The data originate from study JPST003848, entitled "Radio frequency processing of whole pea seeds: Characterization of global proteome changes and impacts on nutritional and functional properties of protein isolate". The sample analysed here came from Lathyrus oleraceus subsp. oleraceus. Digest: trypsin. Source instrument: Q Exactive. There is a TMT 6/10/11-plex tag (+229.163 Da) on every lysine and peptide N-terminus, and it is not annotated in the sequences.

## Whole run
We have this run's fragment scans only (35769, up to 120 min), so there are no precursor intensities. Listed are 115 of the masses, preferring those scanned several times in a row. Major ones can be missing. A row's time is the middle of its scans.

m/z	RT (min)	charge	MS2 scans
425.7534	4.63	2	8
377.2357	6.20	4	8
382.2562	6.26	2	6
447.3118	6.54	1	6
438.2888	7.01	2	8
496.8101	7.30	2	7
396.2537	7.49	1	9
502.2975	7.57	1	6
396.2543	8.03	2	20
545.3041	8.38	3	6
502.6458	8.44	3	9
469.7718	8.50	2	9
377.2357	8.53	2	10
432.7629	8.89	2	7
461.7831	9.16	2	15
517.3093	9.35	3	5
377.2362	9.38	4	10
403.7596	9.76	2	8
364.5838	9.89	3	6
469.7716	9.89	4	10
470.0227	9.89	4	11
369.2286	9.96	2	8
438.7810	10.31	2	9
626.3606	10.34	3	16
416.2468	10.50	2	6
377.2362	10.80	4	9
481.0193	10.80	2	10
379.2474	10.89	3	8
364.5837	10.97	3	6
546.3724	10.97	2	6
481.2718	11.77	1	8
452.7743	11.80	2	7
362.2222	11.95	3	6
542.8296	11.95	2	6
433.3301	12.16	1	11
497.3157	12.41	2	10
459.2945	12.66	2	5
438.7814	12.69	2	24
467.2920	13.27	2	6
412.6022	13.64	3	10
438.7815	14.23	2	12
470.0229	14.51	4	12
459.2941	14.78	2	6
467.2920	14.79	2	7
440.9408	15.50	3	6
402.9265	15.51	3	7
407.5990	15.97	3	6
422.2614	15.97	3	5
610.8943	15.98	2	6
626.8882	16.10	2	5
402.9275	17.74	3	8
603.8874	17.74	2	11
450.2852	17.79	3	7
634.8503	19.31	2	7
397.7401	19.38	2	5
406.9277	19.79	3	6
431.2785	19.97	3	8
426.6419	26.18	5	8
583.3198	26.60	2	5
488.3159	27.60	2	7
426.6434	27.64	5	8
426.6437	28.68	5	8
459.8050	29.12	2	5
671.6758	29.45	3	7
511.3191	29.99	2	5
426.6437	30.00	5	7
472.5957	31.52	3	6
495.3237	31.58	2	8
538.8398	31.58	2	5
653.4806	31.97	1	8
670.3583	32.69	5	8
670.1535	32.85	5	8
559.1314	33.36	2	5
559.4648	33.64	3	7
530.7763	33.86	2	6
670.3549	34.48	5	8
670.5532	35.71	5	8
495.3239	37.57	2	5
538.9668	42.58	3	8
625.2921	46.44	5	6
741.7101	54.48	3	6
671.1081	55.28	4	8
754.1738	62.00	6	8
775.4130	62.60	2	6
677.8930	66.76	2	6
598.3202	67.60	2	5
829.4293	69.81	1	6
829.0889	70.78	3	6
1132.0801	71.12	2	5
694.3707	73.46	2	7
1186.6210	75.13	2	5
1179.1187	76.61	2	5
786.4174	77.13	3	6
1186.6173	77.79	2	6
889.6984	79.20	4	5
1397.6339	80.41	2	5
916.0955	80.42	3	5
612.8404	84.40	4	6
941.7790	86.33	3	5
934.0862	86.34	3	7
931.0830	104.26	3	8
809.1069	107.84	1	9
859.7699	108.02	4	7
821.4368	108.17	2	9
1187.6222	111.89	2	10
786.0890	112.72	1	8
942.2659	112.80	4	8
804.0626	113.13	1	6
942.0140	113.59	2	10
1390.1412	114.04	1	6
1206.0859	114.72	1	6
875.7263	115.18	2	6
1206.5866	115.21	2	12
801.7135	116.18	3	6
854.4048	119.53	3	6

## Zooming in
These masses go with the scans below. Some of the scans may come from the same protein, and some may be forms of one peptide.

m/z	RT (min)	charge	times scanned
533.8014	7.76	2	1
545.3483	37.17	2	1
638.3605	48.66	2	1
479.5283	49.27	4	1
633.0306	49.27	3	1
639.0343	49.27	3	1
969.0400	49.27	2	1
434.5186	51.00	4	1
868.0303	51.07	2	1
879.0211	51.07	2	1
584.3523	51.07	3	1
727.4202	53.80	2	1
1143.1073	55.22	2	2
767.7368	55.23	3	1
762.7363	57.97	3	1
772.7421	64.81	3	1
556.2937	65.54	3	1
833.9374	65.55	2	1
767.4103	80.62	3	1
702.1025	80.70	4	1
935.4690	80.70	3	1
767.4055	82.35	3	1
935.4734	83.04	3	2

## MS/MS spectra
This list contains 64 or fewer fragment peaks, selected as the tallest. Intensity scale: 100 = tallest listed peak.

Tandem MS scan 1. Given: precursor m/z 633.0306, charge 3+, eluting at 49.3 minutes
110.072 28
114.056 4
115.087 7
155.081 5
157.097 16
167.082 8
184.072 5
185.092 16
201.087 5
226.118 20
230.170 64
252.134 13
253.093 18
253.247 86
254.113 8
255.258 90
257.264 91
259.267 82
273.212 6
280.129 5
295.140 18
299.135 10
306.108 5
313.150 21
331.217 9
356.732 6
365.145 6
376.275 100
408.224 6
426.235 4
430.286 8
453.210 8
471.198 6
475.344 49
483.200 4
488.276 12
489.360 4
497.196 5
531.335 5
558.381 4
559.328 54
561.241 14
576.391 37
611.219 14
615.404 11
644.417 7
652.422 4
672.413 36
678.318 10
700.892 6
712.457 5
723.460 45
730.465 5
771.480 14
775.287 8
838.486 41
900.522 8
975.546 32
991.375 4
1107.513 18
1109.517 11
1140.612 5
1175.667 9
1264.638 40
Interpreted peaks: no assignments
Plausible peptides: no peptide assigned

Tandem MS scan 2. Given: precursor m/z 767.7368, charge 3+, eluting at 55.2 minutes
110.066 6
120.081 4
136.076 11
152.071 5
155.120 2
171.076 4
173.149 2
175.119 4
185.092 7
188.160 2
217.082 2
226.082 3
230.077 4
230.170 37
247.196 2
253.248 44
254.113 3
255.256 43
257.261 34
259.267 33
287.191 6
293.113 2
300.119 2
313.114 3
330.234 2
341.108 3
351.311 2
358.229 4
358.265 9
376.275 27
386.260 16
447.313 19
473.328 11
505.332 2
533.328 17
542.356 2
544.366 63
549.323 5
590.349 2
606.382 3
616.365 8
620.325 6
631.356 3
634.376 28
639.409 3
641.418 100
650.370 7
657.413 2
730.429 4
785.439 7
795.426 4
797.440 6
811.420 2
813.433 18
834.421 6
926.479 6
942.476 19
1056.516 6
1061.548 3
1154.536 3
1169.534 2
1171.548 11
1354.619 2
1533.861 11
Interpreted peaks: no assignments
Plausible peptides: none found

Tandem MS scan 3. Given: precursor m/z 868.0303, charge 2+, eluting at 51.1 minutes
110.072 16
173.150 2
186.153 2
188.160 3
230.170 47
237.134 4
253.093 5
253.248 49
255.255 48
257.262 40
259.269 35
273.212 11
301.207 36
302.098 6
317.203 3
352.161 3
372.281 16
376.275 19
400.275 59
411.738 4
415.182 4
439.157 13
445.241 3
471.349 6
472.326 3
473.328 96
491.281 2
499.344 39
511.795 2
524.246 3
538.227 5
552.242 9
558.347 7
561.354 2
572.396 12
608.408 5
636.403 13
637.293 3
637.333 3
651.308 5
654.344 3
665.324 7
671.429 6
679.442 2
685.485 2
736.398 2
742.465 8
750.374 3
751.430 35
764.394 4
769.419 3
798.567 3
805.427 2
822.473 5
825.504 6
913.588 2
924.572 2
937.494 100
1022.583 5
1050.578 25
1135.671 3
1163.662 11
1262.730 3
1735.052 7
Interpreted peaks:
| m/z | ion |
|---|---|
| 376.28 | y1+ |
| 473.33 | y2+ |
| 572.40 | y3+ |
| 685.49 | y4+ |
| 798.57 | y5+ |
| 913.59 | y6+ |
| 301.21 | b1+ |
| 400.28 | b2+ |
| 499.34 | b3+ |
| 636.40 | b4+ |
| 751.43 | b5+ |
| 822.47 | b6+ |
| 411.74 | b6++ |
| 937.49 | b7+ |
| 1050.58 | b8+ |
| 1163.66 | b9+ |
| 1262.73 | b10+ |
| 273.21 | a1+ |
| 372.28 | a2+ |
| 471.35 | a3+ |
| 608.41 | a4+ |
| 1022.58 | a8+ |
| 1135.67 | a9+ |
| 1735.05 | parent+ |
| 237.13 | int(VH) |
| 253.09 | int(HD) |
| 302.10 | int(DAD) |
| 352.16 | int(VHD) |
| 415.18 | int(DADL) |
| 439.16 | int(HDAD) |
| 110.07 | Imm-H |
| 230.17 | cleaved tag |
Plausible peptides:
1. AVVHDADLIVPK (prob. 0.99)

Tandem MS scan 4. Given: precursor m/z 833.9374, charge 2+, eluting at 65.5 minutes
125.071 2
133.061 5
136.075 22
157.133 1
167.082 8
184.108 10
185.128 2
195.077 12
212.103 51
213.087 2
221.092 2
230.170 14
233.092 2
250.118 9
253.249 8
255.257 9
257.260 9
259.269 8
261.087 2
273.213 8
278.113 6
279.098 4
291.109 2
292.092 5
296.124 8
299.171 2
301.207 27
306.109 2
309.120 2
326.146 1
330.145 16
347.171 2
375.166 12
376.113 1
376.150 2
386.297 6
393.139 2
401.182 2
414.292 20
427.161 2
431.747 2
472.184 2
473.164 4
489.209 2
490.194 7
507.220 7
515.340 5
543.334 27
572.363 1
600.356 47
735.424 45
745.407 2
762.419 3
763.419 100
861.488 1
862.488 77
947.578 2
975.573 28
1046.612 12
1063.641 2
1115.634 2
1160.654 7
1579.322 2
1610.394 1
Interpreted peaks:
| m/z | ion |
|---|---|
| 133.06 | y1+ |
| 296.12 | y2+ |
| 507.22 | y4+ |
| 301.21 | b1+ |
| 414.29 | b2+ |
| 543.33 | b3+ |
| 600.36 | b4+ |
| 763.42 | b5+ |
| 862.49 | b6+ |
| 975.57 | b7+ |
| 1046.61 | b8+ |
| 1160.65 | b9+ |
| 278.11 | y2-H2O+ |
| 279.10 | y2-NH3+ |
| 393.14 | y3-NH3+ |
| 489.21 | y4-H2O+ |
| 490.19 | y4-NH3+ |
| 745.41 | b5-H2O+ |
| 273.21 | a1+ |
| 386.30 | a2+ |
| 515.34 | a3+ |
| 572.36 | a4+ |
| 735.42 | a5+ |
| 947.58 | a7+ |
| 157.13 | int(LA-CO) |
| 184.11 | int(NP-CO) |
| 185.13 | int(LA) |
| 212.10 | int(NP) |
| 221.09 | int(GY) |
| 299.17 | int(LAN) |
| 326.15 | int(NPN) |
| 375.17 | int(PNY) |
| 136.08 | Imm-Y |
| 230.17 | cleaved tag |
Plausible peptides:
1. AIEGYVLANPNYN (prob. 0.99)

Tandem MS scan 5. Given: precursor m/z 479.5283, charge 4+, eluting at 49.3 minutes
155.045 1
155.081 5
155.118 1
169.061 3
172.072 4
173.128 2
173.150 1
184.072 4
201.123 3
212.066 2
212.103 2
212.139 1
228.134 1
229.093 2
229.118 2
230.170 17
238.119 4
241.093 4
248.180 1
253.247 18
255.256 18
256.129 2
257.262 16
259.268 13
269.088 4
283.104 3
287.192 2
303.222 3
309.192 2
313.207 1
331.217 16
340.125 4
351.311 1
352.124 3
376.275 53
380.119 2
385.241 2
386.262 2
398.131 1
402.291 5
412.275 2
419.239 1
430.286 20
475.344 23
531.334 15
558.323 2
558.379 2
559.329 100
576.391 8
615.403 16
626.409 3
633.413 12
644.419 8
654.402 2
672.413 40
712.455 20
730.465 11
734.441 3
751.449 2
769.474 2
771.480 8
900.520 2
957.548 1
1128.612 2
Interpreted peaks:
| m/z | ion |
|---|---|
| 376.28 | y1+ |
| 475.34 | y2+ |
| 576.39 | y3+ |
| 633.41 | y4+ |
| 730.47 | y5+ |
| 331.22 | b1+ |
| 430.29 | b2+ |
| 559.33 | b3+ |
| 672.41 | b4+ |
| 771.48 | b5+ |
| 900.52 | b6+ |
| 957.55 | b7+ |
| 1128.61 | b9+ |
| 558.38 | y3-H2O+ |
| 615.40 | y4-H2O+ |
| 712.46 | y5-H2O+ |
| 769.47 | y6-H2O+ |
| 385.24 | y6-H2O++ |
| 412.28 | b2-H2O+ |
| 654.40 | b4-H2O+ |
| 303.22 | a1+ |
| 402.29 | a2+ |
| 531.33 | a3+ |
| 644.42 | a4+ |
| 155.08 | int(GP) |
| 172.07 | int(GN) |
| 173.13 | int(TV-CO) |
| 201.12 | int(TV) |
| 212.10 | int(GGP) |
| 229.09 | int(GNG) |
| 229.12 | int(VE) |
| 238.12 | int(PGT-H2O) |
| 256.13 | int(PGT) |
| 230.17 | cleaved tag |
Plausible peptides:
1. TVEIVEGNGGPGTVK (prob. 0.99)

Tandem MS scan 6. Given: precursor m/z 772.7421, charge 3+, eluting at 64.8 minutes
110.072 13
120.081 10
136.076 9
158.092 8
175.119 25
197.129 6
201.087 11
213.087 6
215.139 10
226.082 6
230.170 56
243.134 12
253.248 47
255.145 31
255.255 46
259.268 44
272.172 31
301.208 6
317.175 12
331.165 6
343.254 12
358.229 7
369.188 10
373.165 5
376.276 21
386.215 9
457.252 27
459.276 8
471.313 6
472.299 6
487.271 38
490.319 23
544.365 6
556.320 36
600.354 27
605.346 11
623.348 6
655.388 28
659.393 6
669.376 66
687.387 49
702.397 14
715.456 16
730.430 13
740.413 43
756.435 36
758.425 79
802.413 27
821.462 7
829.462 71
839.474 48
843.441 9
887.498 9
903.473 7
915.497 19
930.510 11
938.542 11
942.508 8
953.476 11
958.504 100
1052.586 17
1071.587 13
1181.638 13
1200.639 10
Interpreted peaks:
| m/z | ion |
|---|---|
| 175.12 | y1+ |
| 272.17 | y2+ |
| 386.22 | y3+ |
| 457.25 | y4+ |
| 556.32 | y5+ |
| 655.39 | y6+ |
| 756.44 | y7+ |
| 903.47 | y8+ |
| 301.21 | b1+ |
| 358.23 | b2+ |
| 487.27 | b3+ |
| 600.35 | b4+ |
| 687.39 | b5+ |
| 758.43 | b6+ |
| 829.46 | b7+ |
| 958.50 | b8+ |
| 1071.59 | b9+ |
| 1200.64 | b10+ |
| 158.09 | y1-NH3+ |
| 255.15 | y2-NH3+ |
| 369.19 | y3-NH3+ |
| 839.47 | y8-CH4SO+ |
| 938.54 | y9-CH4SO+ |
| 1052.59 | y10-CH4SO+ |
| 669.38 | b5-H2O+ |
| 740.41 | b6-H2O+ |
| 459.28 | a3+ |
| 659.39 | a5+ |
| 730.43 | a6+ |
| 930.51 | a8+ |
| 201.09 | int(AE) |
| 215.14 | int(EL-CO) |
| 243.13 | int(EL) |
| 230.17 | cleaved tag |
Plausible peptides:
1. AGELSAAELENVM[Oxidation]TVVANPR (prob. 0.65)
2. AGELSAAELDNLM[Oxidation]TVVANPR (prob. 0.35)
More than one peptide fits the precursor and some of the fragments.

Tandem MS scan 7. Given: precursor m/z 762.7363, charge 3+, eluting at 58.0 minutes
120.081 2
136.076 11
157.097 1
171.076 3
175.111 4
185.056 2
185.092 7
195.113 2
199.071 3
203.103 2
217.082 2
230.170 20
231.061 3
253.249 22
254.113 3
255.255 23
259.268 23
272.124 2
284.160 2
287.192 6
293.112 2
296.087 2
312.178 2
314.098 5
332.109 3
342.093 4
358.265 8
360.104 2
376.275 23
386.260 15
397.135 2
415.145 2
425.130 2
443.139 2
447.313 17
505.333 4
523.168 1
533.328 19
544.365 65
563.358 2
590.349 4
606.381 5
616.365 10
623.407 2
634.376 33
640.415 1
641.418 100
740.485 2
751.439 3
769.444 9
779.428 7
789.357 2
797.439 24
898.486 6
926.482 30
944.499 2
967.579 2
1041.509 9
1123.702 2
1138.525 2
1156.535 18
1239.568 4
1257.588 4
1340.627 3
Interpreted peaks:
| m/z | ion |
|---|---|
| 376.28 | y1+ |
| 447.31 | y2+ |
| 544.37 | y3+ |
| 641.42 | y4+ |
| 740.49 | y5+ |
| 287.19 | b1+ |
| 386.26 | b2+ |
| 533.33 | b3+ |
| 634.38 | b4+ |
| 797.44 | b5+ |
| 926.48 | b6+ |
| 1041.51 | b7+ |
| 1156.54 | b8+ |
| 1257.59 | b9+ |
| 623.41 | y4-H2O+ |
| 616.37 | b4-H2O+ |
| 779.43 | b5-H2O+ |
| 1138.53 | b8-H2O+ |
| 1239.57 | b9-H2O+ |
| 1340.63 | b10-H2O+ |
| 358.27 | a2+ |
| 505.33 | a3+ |
| 606.38 | a4+ |
| 769.44 | a5+ |
| 898.49 | a6+ |
| 185.09 | int(TT-H2O) |
| 195.11 | int(PP) |
| 199.07 | int(DT-H2O) |
| 203.10 | int(TT) |
| 217.08 | int(DT) |
| 231.06 | int(N[Deamidated]D) |
| 293.11 | int(YE) |
| 314.10 | int(N[Deamidated]DT-H2O) |
| 332.11 | int(N[Deamidated]DT) |
| 342.09 | int(EN[Deamidated]D-H2O) |
| 360.10 | int(EN[Deamidated]D) |
| 523.17 | int(YEN[Deamidated]D) |
| 120.08 | Imm-F |
| 136.08 | Imm-Y |
| 230.17 | cleaved tag |
Plausible peptides:
1. GVFTYEN[Deamidated]DTTSTVPPAK (prob. 0.99)

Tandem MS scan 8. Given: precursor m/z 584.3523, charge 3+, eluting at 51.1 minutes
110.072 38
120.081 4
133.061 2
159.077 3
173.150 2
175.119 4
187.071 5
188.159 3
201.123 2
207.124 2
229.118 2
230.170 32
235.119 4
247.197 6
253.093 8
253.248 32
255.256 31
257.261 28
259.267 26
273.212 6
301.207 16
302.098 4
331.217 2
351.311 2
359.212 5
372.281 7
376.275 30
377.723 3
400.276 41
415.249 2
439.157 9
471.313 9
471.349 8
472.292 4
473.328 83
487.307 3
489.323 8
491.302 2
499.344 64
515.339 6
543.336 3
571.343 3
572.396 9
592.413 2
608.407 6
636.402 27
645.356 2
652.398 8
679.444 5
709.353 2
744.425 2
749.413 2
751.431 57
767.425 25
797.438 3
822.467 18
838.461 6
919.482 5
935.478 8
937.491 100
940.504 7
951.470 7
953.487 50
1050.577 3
Compared with scan 3, this peptide measures about 15.99 Da heavier. Shared peaks include that scan's b1+, b2+, b3+, y1+, y2+ and y3+. Shifted by that mass: scan 3's b4+ to 652.40, b5+ to 767.43, b6+ to 838.46, b7+ to 953.49.
Interpreted peaks:
| m/z | ion |
|---|---|
| 376.28 | y1+ |
| 473.33 | y2+ |
| 572.40 | y3+ |
| 301.21 | b1+ |
| 400.28 | b2+ |
| 499.34 | b3+ |
| 652.40 | b4+ |
| 767.43 | b5+ |
| 838.46 | b6+ |
| 953.49 | b7+ |
| 749.41 | b5-H2O+ |
| 935.48 | b7-H2O+ |
| 273.21 | a1+ |
| 372.28 | a2+ |
| 471.35 | a3+ |
| 159.08 | int(DA-CO) |
| 187.07 | int(DA) |
| 201.12 | int(DL-CO) |
| 229.12 | int(DL) |
| 302.10 | int(DAD) |
| 110.07 | Imm-H |
| 230.17 | cleaved tag |
Plausible peptides:
1. AVVH[Oxidation]DADLIVPK (prob. 0.60)

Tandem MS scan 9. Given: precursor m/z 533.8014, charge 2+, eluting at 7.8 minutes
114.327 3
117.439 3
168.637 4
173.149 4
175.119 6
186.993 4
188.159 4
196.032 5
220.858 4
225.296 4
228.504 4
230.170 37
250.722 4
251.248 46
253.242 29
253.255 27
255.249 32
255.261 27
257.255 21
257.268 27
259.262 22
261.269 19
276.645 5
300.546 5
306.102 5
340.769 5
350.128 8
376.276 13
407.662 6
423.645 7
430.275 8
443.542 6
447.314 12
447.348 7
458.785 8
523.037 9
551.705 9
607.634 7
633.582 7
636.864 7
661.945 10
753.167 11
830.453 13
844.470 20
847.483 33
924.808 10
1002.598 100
Interpreted peaks: no assignments
Plausible peptides: no reliable match

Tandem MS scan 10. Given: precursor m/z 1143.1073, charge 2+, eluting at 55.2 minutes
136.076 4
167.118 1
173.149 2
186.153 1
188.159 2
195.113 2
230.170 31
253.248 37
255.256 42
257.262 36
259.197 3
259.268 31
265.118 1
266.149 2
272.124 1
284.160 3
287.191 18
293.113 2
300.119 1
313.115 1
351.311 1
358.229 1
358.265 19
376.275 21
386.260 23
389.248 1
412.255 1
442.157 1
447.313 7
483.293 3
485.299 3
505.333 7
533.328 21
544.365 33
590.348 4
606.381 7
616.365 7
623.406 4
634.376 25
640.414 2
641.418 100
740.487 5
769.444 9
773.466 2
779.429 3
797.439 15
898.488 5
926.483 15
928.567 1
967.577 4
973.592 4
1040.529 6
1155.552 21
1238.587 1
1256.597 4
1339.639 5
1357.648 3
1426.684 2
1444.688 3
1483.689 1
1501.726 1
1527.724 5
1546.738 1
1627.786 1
Compared with scan 7, this peptide measures about 0.99 Da lighter. The peaks in common include that scan's b4+, b5+, b6+, y1+, y2+, y3+, y4+ and y5+. Shifted by that mass: scan 7's b7+ to 1040.53, b8+ to 1155.55, b9+ to 1256.60.
Interpreted peaks:
| m/z | ion |
|---|---|
| 376.28 | y1+ |
| 447.31 | y2+ |
| 544.37 | y3+ |
| 641.42 | y4+ |
| 740.49 | y5+ |
| 928.57 | y7+ |
| 287.19 | b1+ |
| 386.26 | b2+ |
| 533.33 | b3+ |
| 634.38 | b4+ |
| 797.44 | b5+ |
| 926.48 | b6+ |
| 1040.53 | b7+ |
| 1155.55 | b8+ |
| 1256.60 | b9+ |
| 1357.65 | b10+ |
| 1444.69 | b11+ |
| 623.41 | y4-H2O+ |
| 616.37 | b4-H2O+ |
| 779.43 | b5-H2O+ |
| 1238.59 | b9-H2O+ |
| 1339.64 | b10-H2O+ |
| 1527.72 | b12-H2O+ |
| 259.20 | a1+ |
| 358.27 | a2+ |
| 505.33 | a3+ |
| 606.38 | a4+ |
| 769.44 | a5+ |
| 898.49 | a6+ |
| 167.12 | int(PP-CO) |
| 195.11 | int(PP) |
| 265.12 | int(TY) |
| 266.15 | int(PPA) |
| 293.11 | int(YE) |
| 136.08 | Imm-Y |
| 230.17 | cleaved tag |
Plausible peptides:
1. GVFTYENDTTSTVPPAK (prob. 0.99)

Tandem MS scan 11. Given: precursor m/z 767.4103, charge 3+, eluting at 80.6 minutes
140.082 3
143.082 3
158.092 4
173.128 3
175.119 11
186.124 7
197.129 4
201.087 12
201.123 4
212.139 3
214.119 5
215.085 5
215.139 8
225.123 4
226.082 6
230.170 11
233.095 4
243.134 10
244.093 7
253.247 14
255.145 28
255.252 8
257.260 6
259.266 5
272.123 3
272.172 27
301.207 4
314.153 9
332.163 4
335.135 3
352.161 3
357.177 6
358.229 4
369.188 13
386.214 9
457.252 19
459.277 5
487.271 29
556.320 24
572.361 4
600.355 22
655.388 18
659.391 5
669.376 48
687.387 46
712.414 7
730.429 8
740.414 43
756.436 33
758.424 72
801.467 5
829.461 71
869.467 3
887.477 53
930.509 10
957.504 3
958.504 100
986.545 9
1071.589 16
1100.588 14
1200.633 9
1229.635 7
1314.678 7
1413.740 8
Interpreted peaks:
| m/z | ion |
|---|---|
| 175.12 | y1+ |
| 272.17 | y2+ |
| 386.21 | y3+ |
| 457.25 | y4+ |
| 556.32 | y5+ |
| 655.39 | y6+ |
| 756.44 | y7+ |
| 887.48 | y8+ |
| 986.55 | y9+ |
| 1100.59 | y10+ |
| 1229.64 | y11+ |
| 301.21 | b1+ |
| 358.23 | b2+ |
| 487.27 | b3+ |
| 600.36 | b4+ |
| 687.39 | b5+ |
| 758.42 | b6+ |
| 829.46 | b7+ |
| 958.50 | b8+ |
| 1071.59 | b9+ |
| 1200.63 | b10+ |
| 1314.68 | b11+ |
| 1413.74 | b12+ |
| 158.09 | y1-NH3+ |
| 255.15 | y2-NH3+ |
| 369.19 | y3-NH3+ |
| 869.47 | y8-H2O+ |
| 669.38 | b5-H2O+ |
| 740.41 | b6-H2O+ |
| 459.28 | a3+ |
| 572.36 | a4+ |
| 659.39 | a5+ |
| 730.43 | a6+ |
| 801.47 | a7+ |
| 930.51 | a8+ |
| 143.08 | int(AA) |
| 173.13 | int(LS-CO) |
| 186.12 | int(NV-CO) |
| 201.09 | int(AE) |
| 201.12 | int(LS) |
| 214.12 | int(NV) |
| 215.09 | int(MT-H2O) |
| 215.14 | int(EL-CO) |
| 225.12 | int(EL-H2O) |
| 226.08 | int(EN-H2O) |
| 233.10 | int(MT) |
| 243.13 | int(EL) |
| 244.09 | int(EN) |
| 272.12 | int(AAE) |
| 314.15 | int(VMT-H2O) |
| 332.16 | int(VMT) |
| 357.18 | int(LEN) |
| 230.17 | cleaved tag |
Plausible peptides:
1. AGELSAAELENVMTVVANPR (prob. 0.99)

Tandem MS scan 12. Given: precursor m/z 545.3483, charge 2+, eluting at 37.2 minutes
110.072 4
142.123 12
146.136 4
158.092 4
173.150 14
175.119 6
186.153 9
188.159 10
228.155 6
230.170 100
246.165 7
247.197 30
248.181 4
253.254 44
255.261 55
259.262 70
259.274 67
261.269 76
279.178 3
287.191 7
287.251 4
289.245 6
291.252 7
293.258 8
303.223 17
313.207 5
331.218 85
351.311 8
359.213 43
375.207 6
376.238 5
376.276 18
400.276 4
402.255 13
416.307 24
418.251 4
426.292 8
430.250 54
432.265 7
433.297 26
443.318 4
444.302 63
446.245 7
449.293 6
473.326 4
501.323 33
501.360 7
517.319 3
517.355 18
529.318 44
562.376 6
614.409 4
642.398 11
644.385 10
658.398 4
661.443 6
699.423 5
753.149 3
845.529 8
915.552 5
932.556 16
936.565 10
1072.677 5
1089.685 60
Interpreted peaks: no assignments
Plausible peptides: unknown

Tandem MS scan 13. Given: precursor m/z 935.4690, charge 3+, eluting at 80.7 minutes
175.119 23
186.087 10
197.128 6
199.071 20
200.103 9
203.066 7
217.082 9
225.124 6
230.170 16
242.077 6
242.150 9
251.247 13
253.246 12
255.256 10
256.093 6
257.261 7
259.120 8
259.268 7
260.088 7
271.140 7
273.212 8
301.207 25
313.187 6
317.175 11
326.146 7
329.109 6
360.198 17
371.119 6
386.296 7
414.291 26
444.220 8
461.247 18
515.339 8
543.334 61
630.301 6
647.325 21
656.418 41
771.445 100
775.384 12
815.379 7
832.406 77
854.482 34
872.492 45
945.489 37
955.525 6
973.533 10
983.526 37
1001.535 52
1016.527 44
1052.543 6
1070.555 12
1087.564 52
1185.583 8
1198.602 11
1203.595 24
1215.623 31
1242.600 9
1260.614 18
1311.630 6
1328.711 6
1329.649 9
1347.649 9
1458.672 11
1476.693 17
Interpreted peaks:
| m/z | ion |
|---|---|
| 175.12 | y1+ |
| 360.20 | y3+ |
| 461.25 | y4+ |
| 647.33 | y5+ |
| 775.38 | y6+ |
| 832.41 | y7+ |
| 945.49 | y8+ |
| 1016.53 | y9+ |
| 1087.56 | y10+ |
| 1215.62 | y11+ |
| 1328.71 | y12+ |
| 301.21 | b1+ |
| 414.29 | b2+ |
| 543.33 | b3+ |
| 656.42 | b4+ |
| 771.45 | b5+ |
| 872.49 | b6+ |
| 1001.54 | b7+ |
| 1203.60 | b9+ |
| 1260.61 | b10+ |
| 1347.65 | b11+ |
| 1476.69 | b12+ |
| 444.22 | y4-NH3+ |
| 630.30 | y5-NH3+ |
| 815.38 | y7-NH3+ |
| 1198.60 | y11-NH3+ |
| 854.48 | b6-H2O+ |
| 983.53 | b7-H2O+ |
| 1070.56 | b8-H2O+ |
| 1185.58 | b9-H2O+ |
| 1242.60 | b10-H2O+ |
| 1329.65 | b11-H2O+ |
| 1458.67 | b12-H2O+ |
| 273.21 | a1+ |
| 386.30 | a2+ |
| 515.34 | a3+ |
| 186.09 | int(GQ) |
| 199.07 | int(DT-H2O) |
| 200.10 | int(QA) |
| 203.07 | int(SD) |
| 217.08 | int(DT) |
| 242.08 | int(SDG-H2O) |
| 242.15 | int(IQ) |
| 260.09 | int(SDG) |
| 271.14 | int(QAA) |
| 313.19 | int(IQA) |
| 230.17 | cleaved tag |
Plausible peptides:
1. AIELDTESDGSEIQAALGQWTGQR (prob. 0.99)

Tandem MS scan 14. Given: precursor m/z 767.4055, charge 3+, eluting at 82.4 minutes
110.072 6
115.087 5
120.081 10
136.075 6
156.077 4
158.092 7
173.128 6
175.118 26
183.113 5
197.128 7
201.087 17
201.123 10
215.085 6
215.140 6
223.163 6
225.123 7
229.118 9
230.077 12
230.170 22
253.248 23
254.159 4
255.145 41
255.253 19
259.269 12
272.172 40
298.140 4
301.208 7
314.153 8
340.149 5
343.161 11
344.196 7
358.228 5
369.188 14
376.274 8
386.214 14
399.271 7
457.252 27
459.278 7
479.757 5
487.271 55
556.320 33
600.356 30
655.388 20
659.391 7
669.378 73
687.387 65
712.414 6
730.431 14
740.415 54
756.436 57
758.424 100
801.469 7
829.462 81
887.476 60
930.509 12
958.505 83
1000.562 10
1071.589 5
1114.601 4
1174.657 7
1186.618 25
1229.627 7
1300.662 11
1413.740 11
Interpreted peaks:
| m/z | ion |
|---|---|
| 175.12 | y1+ |
| 272.17 | y2+ |
| 386.21 | y3+ |
| 457.25 | y4+ |
| 556.32 | y5+ |
| 655.39 | y6+ |
| 756.44 | y7+ |
| 887.48 | y8+ |
| 1000.56 | y9+ |
| 1114.60 | y10+ |
| 1229.63 | y11+ |
| 301.21 | b1+ |
| 358.23 | b2+ |
| 487.27 | b3+ |
| 600.36 | b4+ |
| 687.39 | b5+ |
| 758.42 | b6+ |
| 829.46 | b7+ |
| 958.51 | b8+ |
| 1071.59 | b9+ |
| 1186.62 | b10+ |
| 1300.66 | b11+ |
| 1413.74 | b12+ |
| 158.09 | y1-NH3+ |
| 254.16 | y2-H2O+ |
| 255.15 | y2-NH3+ |
| 369.19 | y3-NH3+ |
| 669.38 | b5-H2O+ |
| 740.42 | b6-H2O+ |
| 459.28 | a3+ |
| 659.39 | a5+ |
| 730.43 | a6+ |
| 801.47 | a7+ |
| 930.51 | a8+ |
| 173.13 | int(LS-CO) |
| 183.11 | int(LS-H2O) |
| 201.09 | int(AE) |
| 201.12 | int(LS) |
| 229.12 | int(LD) |
| 230.08 | int(DN) |
| 343.16 | int(LDN) |
| 230.17 | cleaved tag |
Plausible peptides:
1. AGELSAAELDNLMTVVANPR (prob. 0.90)

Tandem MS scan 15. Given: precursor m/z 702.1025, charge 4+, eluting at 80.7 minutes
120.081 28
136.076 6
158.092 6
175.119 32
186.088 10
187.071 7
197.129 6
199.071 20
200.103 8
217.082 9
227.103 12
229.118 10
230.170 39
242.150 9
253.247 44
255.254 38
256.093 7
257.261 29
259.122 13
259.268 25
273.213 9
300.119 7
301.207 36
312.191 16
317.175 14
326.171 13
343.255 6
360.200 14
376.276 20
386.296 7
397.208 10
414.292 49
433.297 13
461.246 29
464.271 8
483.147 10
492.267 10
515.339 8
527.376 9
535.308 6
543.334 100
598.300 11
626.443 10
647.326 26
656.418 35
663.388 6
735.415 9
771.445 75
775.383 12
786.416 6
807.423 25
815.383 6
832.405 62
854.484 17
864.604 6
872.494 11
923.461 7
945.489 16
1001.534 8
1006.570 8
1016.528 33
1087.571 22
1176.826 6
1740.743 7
Interpreted peaks:
| m/z | ion |
|---|---|
| 175.12 | y1+ |
| 360.20 | y3+ |
| 461.25 | y4+ |
| 647.33 | y5+ |
| 775.38 | y6+ |
| 832.41 | y7+ |
| 945.49 | y8+ |
| 1016.53 | y9+ |
| 1087.57 | y10+ |
| 301.21 | b1+ |
| 414.29 | b2+ |
| 543.33 | b3+ |
| 656.42 | b4+ |
| 771.45 | b5+ |
| 872.49 | b6+ |
| 1001.53 | b7+ |
| 158.09 | y1-NH3+ |
| 815.38 | y7-NH3+ |
| 854.48 | b6-H2O+ |
| 273.21 | a1+ |
| 386.30 | a2+ |
| 515.34 | a3+ |
| 186.09 | int(GQ) |
| 199.07 | int(DT-H2O) |
| 200.10 | int(QA) |
| 217.08 | int(DT) |
| 229.12 | int(LD) |
| 242.15 | int(IQ) |
| 230.17 | cleaved tag |
Plausible peptides:
1. AIELDTESDGSEIQAALGQWTGQR selected as M+1 (prob. 0.95)

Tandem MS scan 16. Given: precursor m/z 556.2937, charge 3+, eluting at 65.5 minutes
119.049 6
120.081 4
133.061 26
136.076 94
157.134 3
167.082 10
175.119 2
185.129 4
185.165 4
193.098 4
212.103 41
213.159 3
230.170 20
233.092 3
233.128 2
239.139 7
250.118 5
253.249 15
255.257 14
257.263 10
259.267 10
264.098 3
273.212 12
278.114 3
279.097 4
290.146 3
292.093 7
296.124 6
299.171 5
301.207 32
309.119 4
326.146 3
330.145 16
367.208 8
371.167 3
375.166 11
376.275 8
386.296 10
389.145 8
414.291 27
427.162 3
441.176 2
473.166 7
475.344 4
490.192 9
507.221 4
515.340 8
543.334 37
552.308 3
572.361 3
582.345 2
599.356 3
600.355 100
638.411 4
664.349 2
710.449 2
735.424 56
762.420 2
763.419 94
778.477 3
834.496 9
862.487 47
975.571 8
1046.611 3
The same neutral mass as scan 4, in a different charge state and at about the same time. Recurring here: scan 4's b4+, b5+, b6+, b7+, b8+, y1+, y2+ and y4+.
Interpreted peaks:
| m/z | ion |
|---|---|
| 133.06 | y1+ |
| 296.12 | y2+ |
| 507.22 | y4+ |
| 301.21 | b1+ |
| 414.29 | b2+ |
| 543.33 | b3+ |
| 600.36 | b4+ |
| 763.42 | b5+ |
| 862.49 | b6+ |
| 975.57 | b7+ |
| 1046.61 | b8+ |
| 278.11 | y2-H2O+ |
| 279.10 | y2-NH3+ |
| 490.19 | y4-NH3+ |
| 582.35 | b4-H2O+ |
| 273.21 | a1+ |
| 386.30 | a2+ |
| 515.34 | a3+ |
| 572.36 | a4+ |
| 735.42 | a5+ |
| 834.50 | a6+ |
| 157.13 | int(LA-CO) |
| 185.13 | int(LA) |
| 185.17 | int(VL-CO) |
| 212.10 | int(NP) |
| 213.16 | int(VL) |
| 299.17 | int(LAN) |
| 326.15 | int(NPN) |
| 375.17 | int(PNY) |
| 136.08 | Imm-Y |
| 230.17 | cleaved tag |
Plausible peptides:
1. AIEGYVLANPNYN (prob. 0.99)

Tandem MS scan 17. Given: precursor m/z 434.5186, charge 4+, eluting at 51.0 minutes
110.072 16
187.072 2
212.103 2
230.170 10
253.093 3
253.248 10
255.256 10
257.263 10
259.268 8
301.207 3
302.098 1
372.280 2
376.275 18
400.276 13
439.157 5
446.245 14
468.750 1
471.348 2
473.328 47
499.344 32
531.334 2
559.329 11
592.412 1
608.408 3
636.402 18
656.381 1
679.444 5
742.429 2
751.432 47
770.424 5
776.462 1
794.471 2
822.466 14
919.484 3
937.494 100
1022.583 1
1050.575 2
The same neutral mass as scan 3, in a different charge state and at about the same time. The peaks in common include that scan's b3+, b4+, b5+, b6+, b7+, b8+, y1+ and y2+.
Interpreted peaks:
| m/z | ion |
|---|---|
| 376.28 | y1+ |
| 473.33 | y2+ |
| 301.21 | b1+ |
| 400.28 | b2+ |
| 499.34 | b3+ |
| 636.40 | b4+ |
| 751.43 | b5+ |
| 822.47 | b6+ |
| 937.49 | b7+ |
| 1050.58 | b8+ |
| 919.48 | b7-H2O+ |
| 372.28 | a2+ |
| 471.35 | a3+ |
| 608.41 | a4+ |
| 794.47 | a6+ |
| 1022.58 | a8+ |
| 187.07 | int(DA) |
| 253.09 | int(HD) |
| 302.10 | int(DAD) |
| 439.16 | int(HDAD) |
| 110.07 | Imm-H |
| 230.17 | cleaved tag |
Plausible peptides:
1. AVVHDADLIVPK (prob. 0.99)

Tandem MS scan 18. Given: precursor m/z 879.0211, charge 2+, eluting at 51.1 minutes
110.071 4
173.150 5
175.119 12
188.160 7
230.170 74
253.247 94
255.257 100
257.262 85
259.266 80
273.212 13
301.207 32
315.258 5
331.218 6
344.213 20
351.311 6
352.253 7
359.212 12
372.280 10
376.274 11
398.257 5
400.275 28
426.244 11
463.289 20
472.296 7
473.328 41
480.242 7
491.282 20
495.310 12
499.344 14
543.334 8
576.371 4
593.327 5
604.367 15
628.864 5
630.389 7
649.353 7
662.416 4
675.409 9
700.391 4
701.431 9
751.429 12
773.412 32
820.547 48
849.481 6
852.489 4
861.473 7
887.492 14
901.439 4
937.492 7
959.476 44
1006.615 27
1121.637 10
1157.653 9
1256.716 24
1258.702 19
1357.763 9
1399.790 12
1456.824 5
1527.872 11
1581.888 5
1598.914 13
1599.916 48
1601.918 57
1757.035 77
Compared with scan 3, the neutral mass is about 21.98 Da heavier. Recurring here: that scan's b1+, b2+, b3+, b5+, y1+ and y2+. Moved by the same mass: scan 3's b7+ to 959.48.
Interpreted peaks:
| m/z | ion |
|---|---|
| 376.27 | y1+ |
| 473.33 | y2+ |
| 1006.62 | y7+ |
| 1121.64 | y8+ |
| 1258.70 | y9+ |
| 1357.76 | y10+ |
| 1456.82 | y11+ |
| 301.21 | b1+ |
| 400.28 | b2+ |
| 499.34 | b3+ |
| 751.43 | b5+ |
| 959.48 | b7+ |
| 480.24 | b7++ |
| 593.33 | b9++ |
| 273.21 | a1+ |
| 372.28 | a2+ |
| 1757.04 | parent+ |
| 110.07 | Imm-H |
| 230.17 | cleaved tag |
Plausible peptides:
1. AVVHDADLIVPK and a sodium ion in place of a proton (+21.982 Da), position not fixed by the fragments (prob. 0.90)

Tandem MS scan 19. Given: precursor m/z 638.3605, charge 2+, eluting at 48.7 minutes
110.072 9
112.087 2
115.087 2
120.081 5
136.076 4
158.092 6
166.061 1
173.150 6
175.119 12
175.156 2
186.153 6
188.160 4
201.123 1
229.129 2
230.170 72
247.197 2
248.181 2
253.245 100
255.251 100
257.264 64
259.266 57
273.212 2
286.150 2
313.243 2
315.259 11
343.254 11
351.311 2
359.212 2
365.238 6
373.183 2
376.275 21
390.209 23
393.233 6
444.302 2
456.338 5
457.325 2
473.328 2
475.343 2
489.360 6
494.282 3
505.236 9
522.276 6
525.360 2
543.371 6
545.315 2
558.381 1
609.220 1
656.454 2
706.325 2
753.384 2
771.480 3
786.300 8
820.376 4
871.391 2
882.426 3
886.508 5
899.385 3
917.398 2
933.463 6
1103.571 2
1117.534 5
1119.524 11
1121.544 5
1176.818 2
Interpreted peaks:
| m/z | ion |
|---|---|
| 175.12 | y1+ |
| 390.21 | y4+ |
| 505.24 | y5+ |
| 820.38 | y8+ |
| 933.46 | y9+ |
| 343.25 | b1+ |
| 456.34 | b2+ |
| 543.37 | b3+ |
| 656.45 | b4+ |
| 771.48 | b5+ |
| 886.51 | b6+ |
| 158.09 | y1-NH3+ |
| 229.13 | y2-NH3+ |
| 286.15 | y3-NH3+ |
| 373.18 | y4-NH3+ |
| 525.36 | b3-H2O+ |
| 315.26 | a1+ |
| 112.09 | Imm-R-NH3 |
| 230.17 | cleaved tag |
Plausible peptides:
1. ILSIDDSGAR (prob. 0.99)

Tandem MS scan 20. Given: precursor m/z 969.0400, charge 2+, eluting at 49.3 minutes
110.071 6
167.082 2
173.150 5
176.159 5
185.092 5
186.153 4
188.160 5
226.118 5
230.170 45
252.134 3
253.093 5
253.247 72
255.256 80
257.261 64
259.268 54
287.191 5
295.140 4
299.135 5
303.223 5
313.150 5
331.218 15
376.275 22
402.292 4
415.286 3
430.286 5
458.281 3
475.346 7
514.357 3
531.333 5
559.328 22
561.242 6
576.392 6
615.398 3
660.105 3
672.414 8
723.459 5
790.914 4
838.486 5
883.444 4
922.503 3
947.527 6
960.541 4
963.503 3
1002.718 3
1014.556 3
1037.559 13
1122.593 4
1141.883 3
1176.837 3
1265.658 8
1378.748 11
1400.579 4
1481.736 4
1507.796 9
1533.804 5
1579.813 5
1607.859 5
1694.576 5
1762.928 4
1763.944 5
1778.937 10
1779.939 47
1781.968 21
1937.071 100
Relative to scan 5, the neutral mass is about 21.98 Da heavier. Shared peaks include that scan's b1+, b2+, b3+, b4+, y1+, y2+ and y3+. Moved by the same mass: scan 5's b6+ to 922.50.
Interpreted peaks:
| m/z | ion |
|---|---|
| 376.28 | y1+ |
| 475.35 | y2+ |
| 576.39 | y3+ |
| 1265.66 | y11+ |
| 1378.75 | y12+ |
| 1507.80 | y13+ |
| 331.22 | b1+ |
| 430.29 | b2+ |
| 559.33 | b3+ |
| 672.41 | b4+ |
| 922.50 | b6+ |
| 615.40 | y4-H2O+ |
| 303.22 | a1+ |
| 402.29 | a2+ |
| 531.33 | a3+ |
| 1937.07 | parent+ |
| 230.17 | cleaved tag |
Plausible peptides:
1. TVEIVEGNGGPGTVK with a sodium ion in place of a proton (+21.982 Da); the site is not settled (prob. 0.90)

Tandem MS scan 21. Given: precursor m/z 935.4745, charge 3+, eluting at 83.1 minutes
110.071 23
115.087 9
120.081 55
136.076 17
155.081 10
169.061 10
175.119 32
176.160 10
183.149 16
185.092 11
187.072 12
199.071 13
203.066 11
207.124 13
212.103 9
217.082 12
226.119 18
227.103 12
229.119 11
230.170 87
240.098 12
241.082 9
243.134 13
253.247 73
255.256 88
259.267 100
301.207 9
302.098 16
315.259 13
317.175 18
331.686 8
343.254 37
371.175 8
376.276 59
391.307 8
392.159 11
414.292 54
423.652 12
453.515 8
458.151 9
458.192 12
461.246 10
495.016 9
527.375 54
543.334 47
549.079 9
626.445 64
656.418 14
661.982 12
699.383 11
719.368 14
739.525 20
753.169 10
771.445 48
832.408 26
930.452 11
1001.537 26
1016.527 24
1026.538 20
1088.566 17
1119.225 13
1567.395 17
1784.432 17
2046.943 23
Same precursor as scan 13, but 2 min later. The peaks in common include that scan's b3+, b4+, b5+, b7+, y1+, y4+, y7+ and y9+.
Interpreted peaks:
| m/z | ion |
|---|---|
| 175.12 | y1+ |
| 461.25 | y4+ |
| 832.41 | y7+ |
| 1016.53 | y9+ |
| 301.21 | b1+ |
| 414.29 | b2+ |
| 543.33 | b3+ |
| 656.42 | b4+ |
| 771.45 | b5+ |
| 1001.54 | b7+ |
| 1088.57 | b8+ |
| 230.17 | cleaved tag |
Plausible peptides:
1. AIELDTESDGSEIQAALGQWTGQR (prob. 0.90)

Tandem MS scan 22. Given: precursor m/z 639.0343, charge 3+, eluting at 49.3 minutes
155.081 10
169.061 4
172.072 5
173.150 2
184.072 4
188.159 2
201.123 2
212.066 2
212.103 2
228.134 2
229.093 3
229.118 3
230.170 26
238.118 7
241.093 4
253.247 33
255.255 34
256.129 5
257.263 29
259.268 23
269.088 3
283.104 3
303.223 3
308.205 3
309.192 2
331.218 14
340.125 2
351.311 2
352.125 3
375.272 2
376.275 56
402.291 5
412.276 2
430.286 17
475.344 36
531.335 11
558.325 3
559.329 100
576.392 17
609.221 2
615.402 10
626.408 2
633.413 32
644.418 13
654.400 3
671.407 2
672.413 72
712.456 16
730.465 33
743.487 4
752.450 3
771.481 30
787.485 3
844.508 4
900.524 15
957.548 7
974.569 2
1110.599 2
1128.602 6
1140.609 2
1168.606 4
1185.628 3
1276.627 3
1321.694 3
The same neutral mass as scan 5, at another charge and at about the same time. Recurring here: scan 5's b6+, b7+, b9+, y1+, y2+, y3+, y4+ and y5+.
Interpreted peaks:
| m/z | ion |
|---|---|
| 376.28 | y1+ |
| 475.34 | y2+ |
| 576.39 | y3+ |
| 633.41 | y4+ |
| 730.47 | y5+ |
| 787.49 | y6+ |
| 844.51 | y7+ |
| 331.22 | b1+ |
| 430.29 | b2+ |
| 559.33 | b3+ |
| 672.41 | b4+ |
| 771.48 | b5+ |
| 900.52 | b6+ |
| 957.55 | b7+ |
| 1128.60 | b9+ |
| 1185.63 | b10+ |
| 615.40 | y4-H2O+ |
| 308.21 | y4-H2O++ |
| 712.46 | y5-H2O+ |
| 412.28 | b2-H2O+ |
| 654.40 | b4-H2O+ |
| 1110.60 | b9-H2O+ |
| 1168.61 | b10-NH3+ |
| 1321.69 | b12-H2O+ |
| 303.22 | a1+ |
| 402.29 | a2+ |
| 531.34 | a3+ |
| 644.42 | a4+ |
| 743.49 | a5+ |
| 155.08 | int(GP) |
| 172.07 | int(GN) |
| 201.12 | int(TV) |
| 212.10 | int(GGP) |
| 229.09 | int(GNG) |
| 229.12 | int(VE) |
| 238.12 | int(PGT-H2O) |
| 256.13 | int(PGT) |
| 230.17 | cleaved tag |
Plausible peptides:
1. TVEIVEGNGGPGTVK (prob. 0.99)

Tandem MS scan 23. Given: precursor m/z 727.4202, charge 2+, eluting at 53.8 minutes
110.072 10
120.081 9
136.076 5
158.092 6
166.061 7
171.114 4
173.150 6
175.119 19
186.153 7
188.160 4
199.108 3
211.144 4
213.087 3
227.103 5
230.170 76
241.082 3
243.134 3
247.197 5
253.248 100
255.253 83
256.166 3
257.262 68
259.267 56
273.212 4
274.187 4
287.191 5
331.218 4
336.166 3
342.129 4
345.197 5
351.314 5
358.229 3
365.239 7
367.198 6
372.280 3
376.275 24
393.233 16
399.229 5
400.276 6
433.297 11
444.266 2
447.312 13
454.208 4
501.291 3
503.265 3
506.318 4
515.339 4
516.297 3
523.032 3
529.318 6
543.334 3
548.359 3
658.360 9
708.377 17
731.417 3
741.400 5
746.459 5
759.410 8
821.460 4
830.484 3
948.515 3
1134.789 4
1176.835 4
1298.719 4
Interpreted peaks:
| m/z | ion |
|---|---|
| 376.28 | y1+ |
| 433.30 | y2+ |
| 746.46 | y5+ |
| 948.52 | y7+ |
| 393.23 | b1+ |
| 506.32 | b2+ |
| 708.38 | b4+ |
| 821.46 | b5+ |
| 365.24 | a1+ |
| 136.08 | Imm-Y |
| 230.17 | cleaved tag |
Plausible peptides:
1. YLSDLAEGK (prob. 0.90)

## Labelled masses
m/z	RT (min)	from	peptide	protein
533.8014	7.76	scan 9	unassigned	-
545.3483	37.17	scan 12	unassigned	-
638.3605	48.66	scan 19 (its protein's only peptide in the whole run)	ILSIDDSGAR	xanthine dehydrogenase (A0A9D4X7D8) (rests on one peptide)
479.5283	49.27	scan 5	TVEIVEGNGGPGTVK	a variant or close relative of ABA-responsive protein ABR18 (Q06930)
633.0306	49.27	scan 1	unassigned	-
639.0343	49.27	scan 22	TVEIVEGNGGPGTVK	a variant or close relative of ABA-responsive protein ABR18 (Q06930)
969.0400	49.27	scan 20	TVEIVEGNGGPGTVK plus a sodium ion in place of a proton (+21.982 Da), site not determined	a variant or close relative of ABA-responsive protein ABR18 (Q06930)
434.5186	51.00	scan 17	AVVHDADLIVPK	ABA-responsive protein ABR18 (Q06930)
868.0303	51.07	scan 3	AVVHDADLIVPK	ABA-responsive protein ABR18 (Q06930)
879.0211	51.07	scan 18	AVVHDADLIVPK with a sodium ion in place of a proton (+21.982 Da); the site is not settled	ABA-responsive protein ABR18 (Q06930)
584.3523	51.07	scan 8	AVVH[Oxidation]DADLIVPK (uncertain)	ABA-responsive protein ABR18 (Q06930), if the peptide is right
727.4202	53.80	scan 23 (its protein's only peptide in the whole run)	YLSDLAEGK	Proteasome assembly chaperone 2 (A0A9D4VWW1) (rests on one peptide)
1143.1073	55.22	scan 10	GVFTYENDTTSTVPPAK	ABA-responsive protein ABR18 (Q06930)
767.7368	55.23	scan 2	unassigned	-
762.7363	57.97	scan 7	GVFTYEN[Deamidated]DTTSTVPPAK	ABA-responsive protein ABR18 (Q06930)
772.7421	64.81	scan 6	AGELSAAELENVM[Oxidation]TVVANPR (uncertain)	a variant or close relative of Ribosomal 40S subunit protein S18A (A0A9D4WC46), if the peptide is right
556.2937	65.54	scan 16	AIEGYVLANPNYN	a variant or close relative of ABA-responsive protein ABR18 (Q06930)
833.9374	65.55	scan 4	AIEGYVLANPNYN	a variant or close relative of ABA-responsive protein ABR18 (Q06930)
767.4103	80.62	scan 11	AGELSAAELENVMTVVANPR	a variant or close relative of Ribosomal 40S subunit protein S18A (A0A9D4WC46)
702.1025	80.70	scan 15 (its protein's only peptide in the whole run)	AIELDTESDGSEIQAALGQWTGQR selected as M+1	Glutaredoxin (A0A9D4Y0H7) (rests on one peptide)
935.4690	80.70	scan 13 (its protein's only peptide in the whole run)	AIELDTESDGSEIQAALGQWTGQR	Glutaredoxin (A0A9D4Y0H7) (rests on one peptide)
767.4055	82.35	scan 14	AGELSAAELDNLMTVVANPR	Ribosomal 40S subunit protein S18A (A0A9D4WC46)
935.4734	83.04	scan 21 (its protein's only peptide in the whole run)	AIELDTESDGSEIQAALGQWTGQR	Glutaredoxin (A0A9D4Y0H7) (rests on one peptide)

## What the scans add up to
- Scans 3, 4, 5, 7, 10, 16, 17, 18, 20 and 22: 4 peptides of ABA-responsive protein ABR18 (Q06930) or of its close relatives. Scan 8 may belong here too.
- Scans 11 and 14: 2 peptides of Ribosomal 40S subunit protein S18A (KIW84_065144, A0A9D4WC46) or of its close relatives. Scan 6 may belong here too.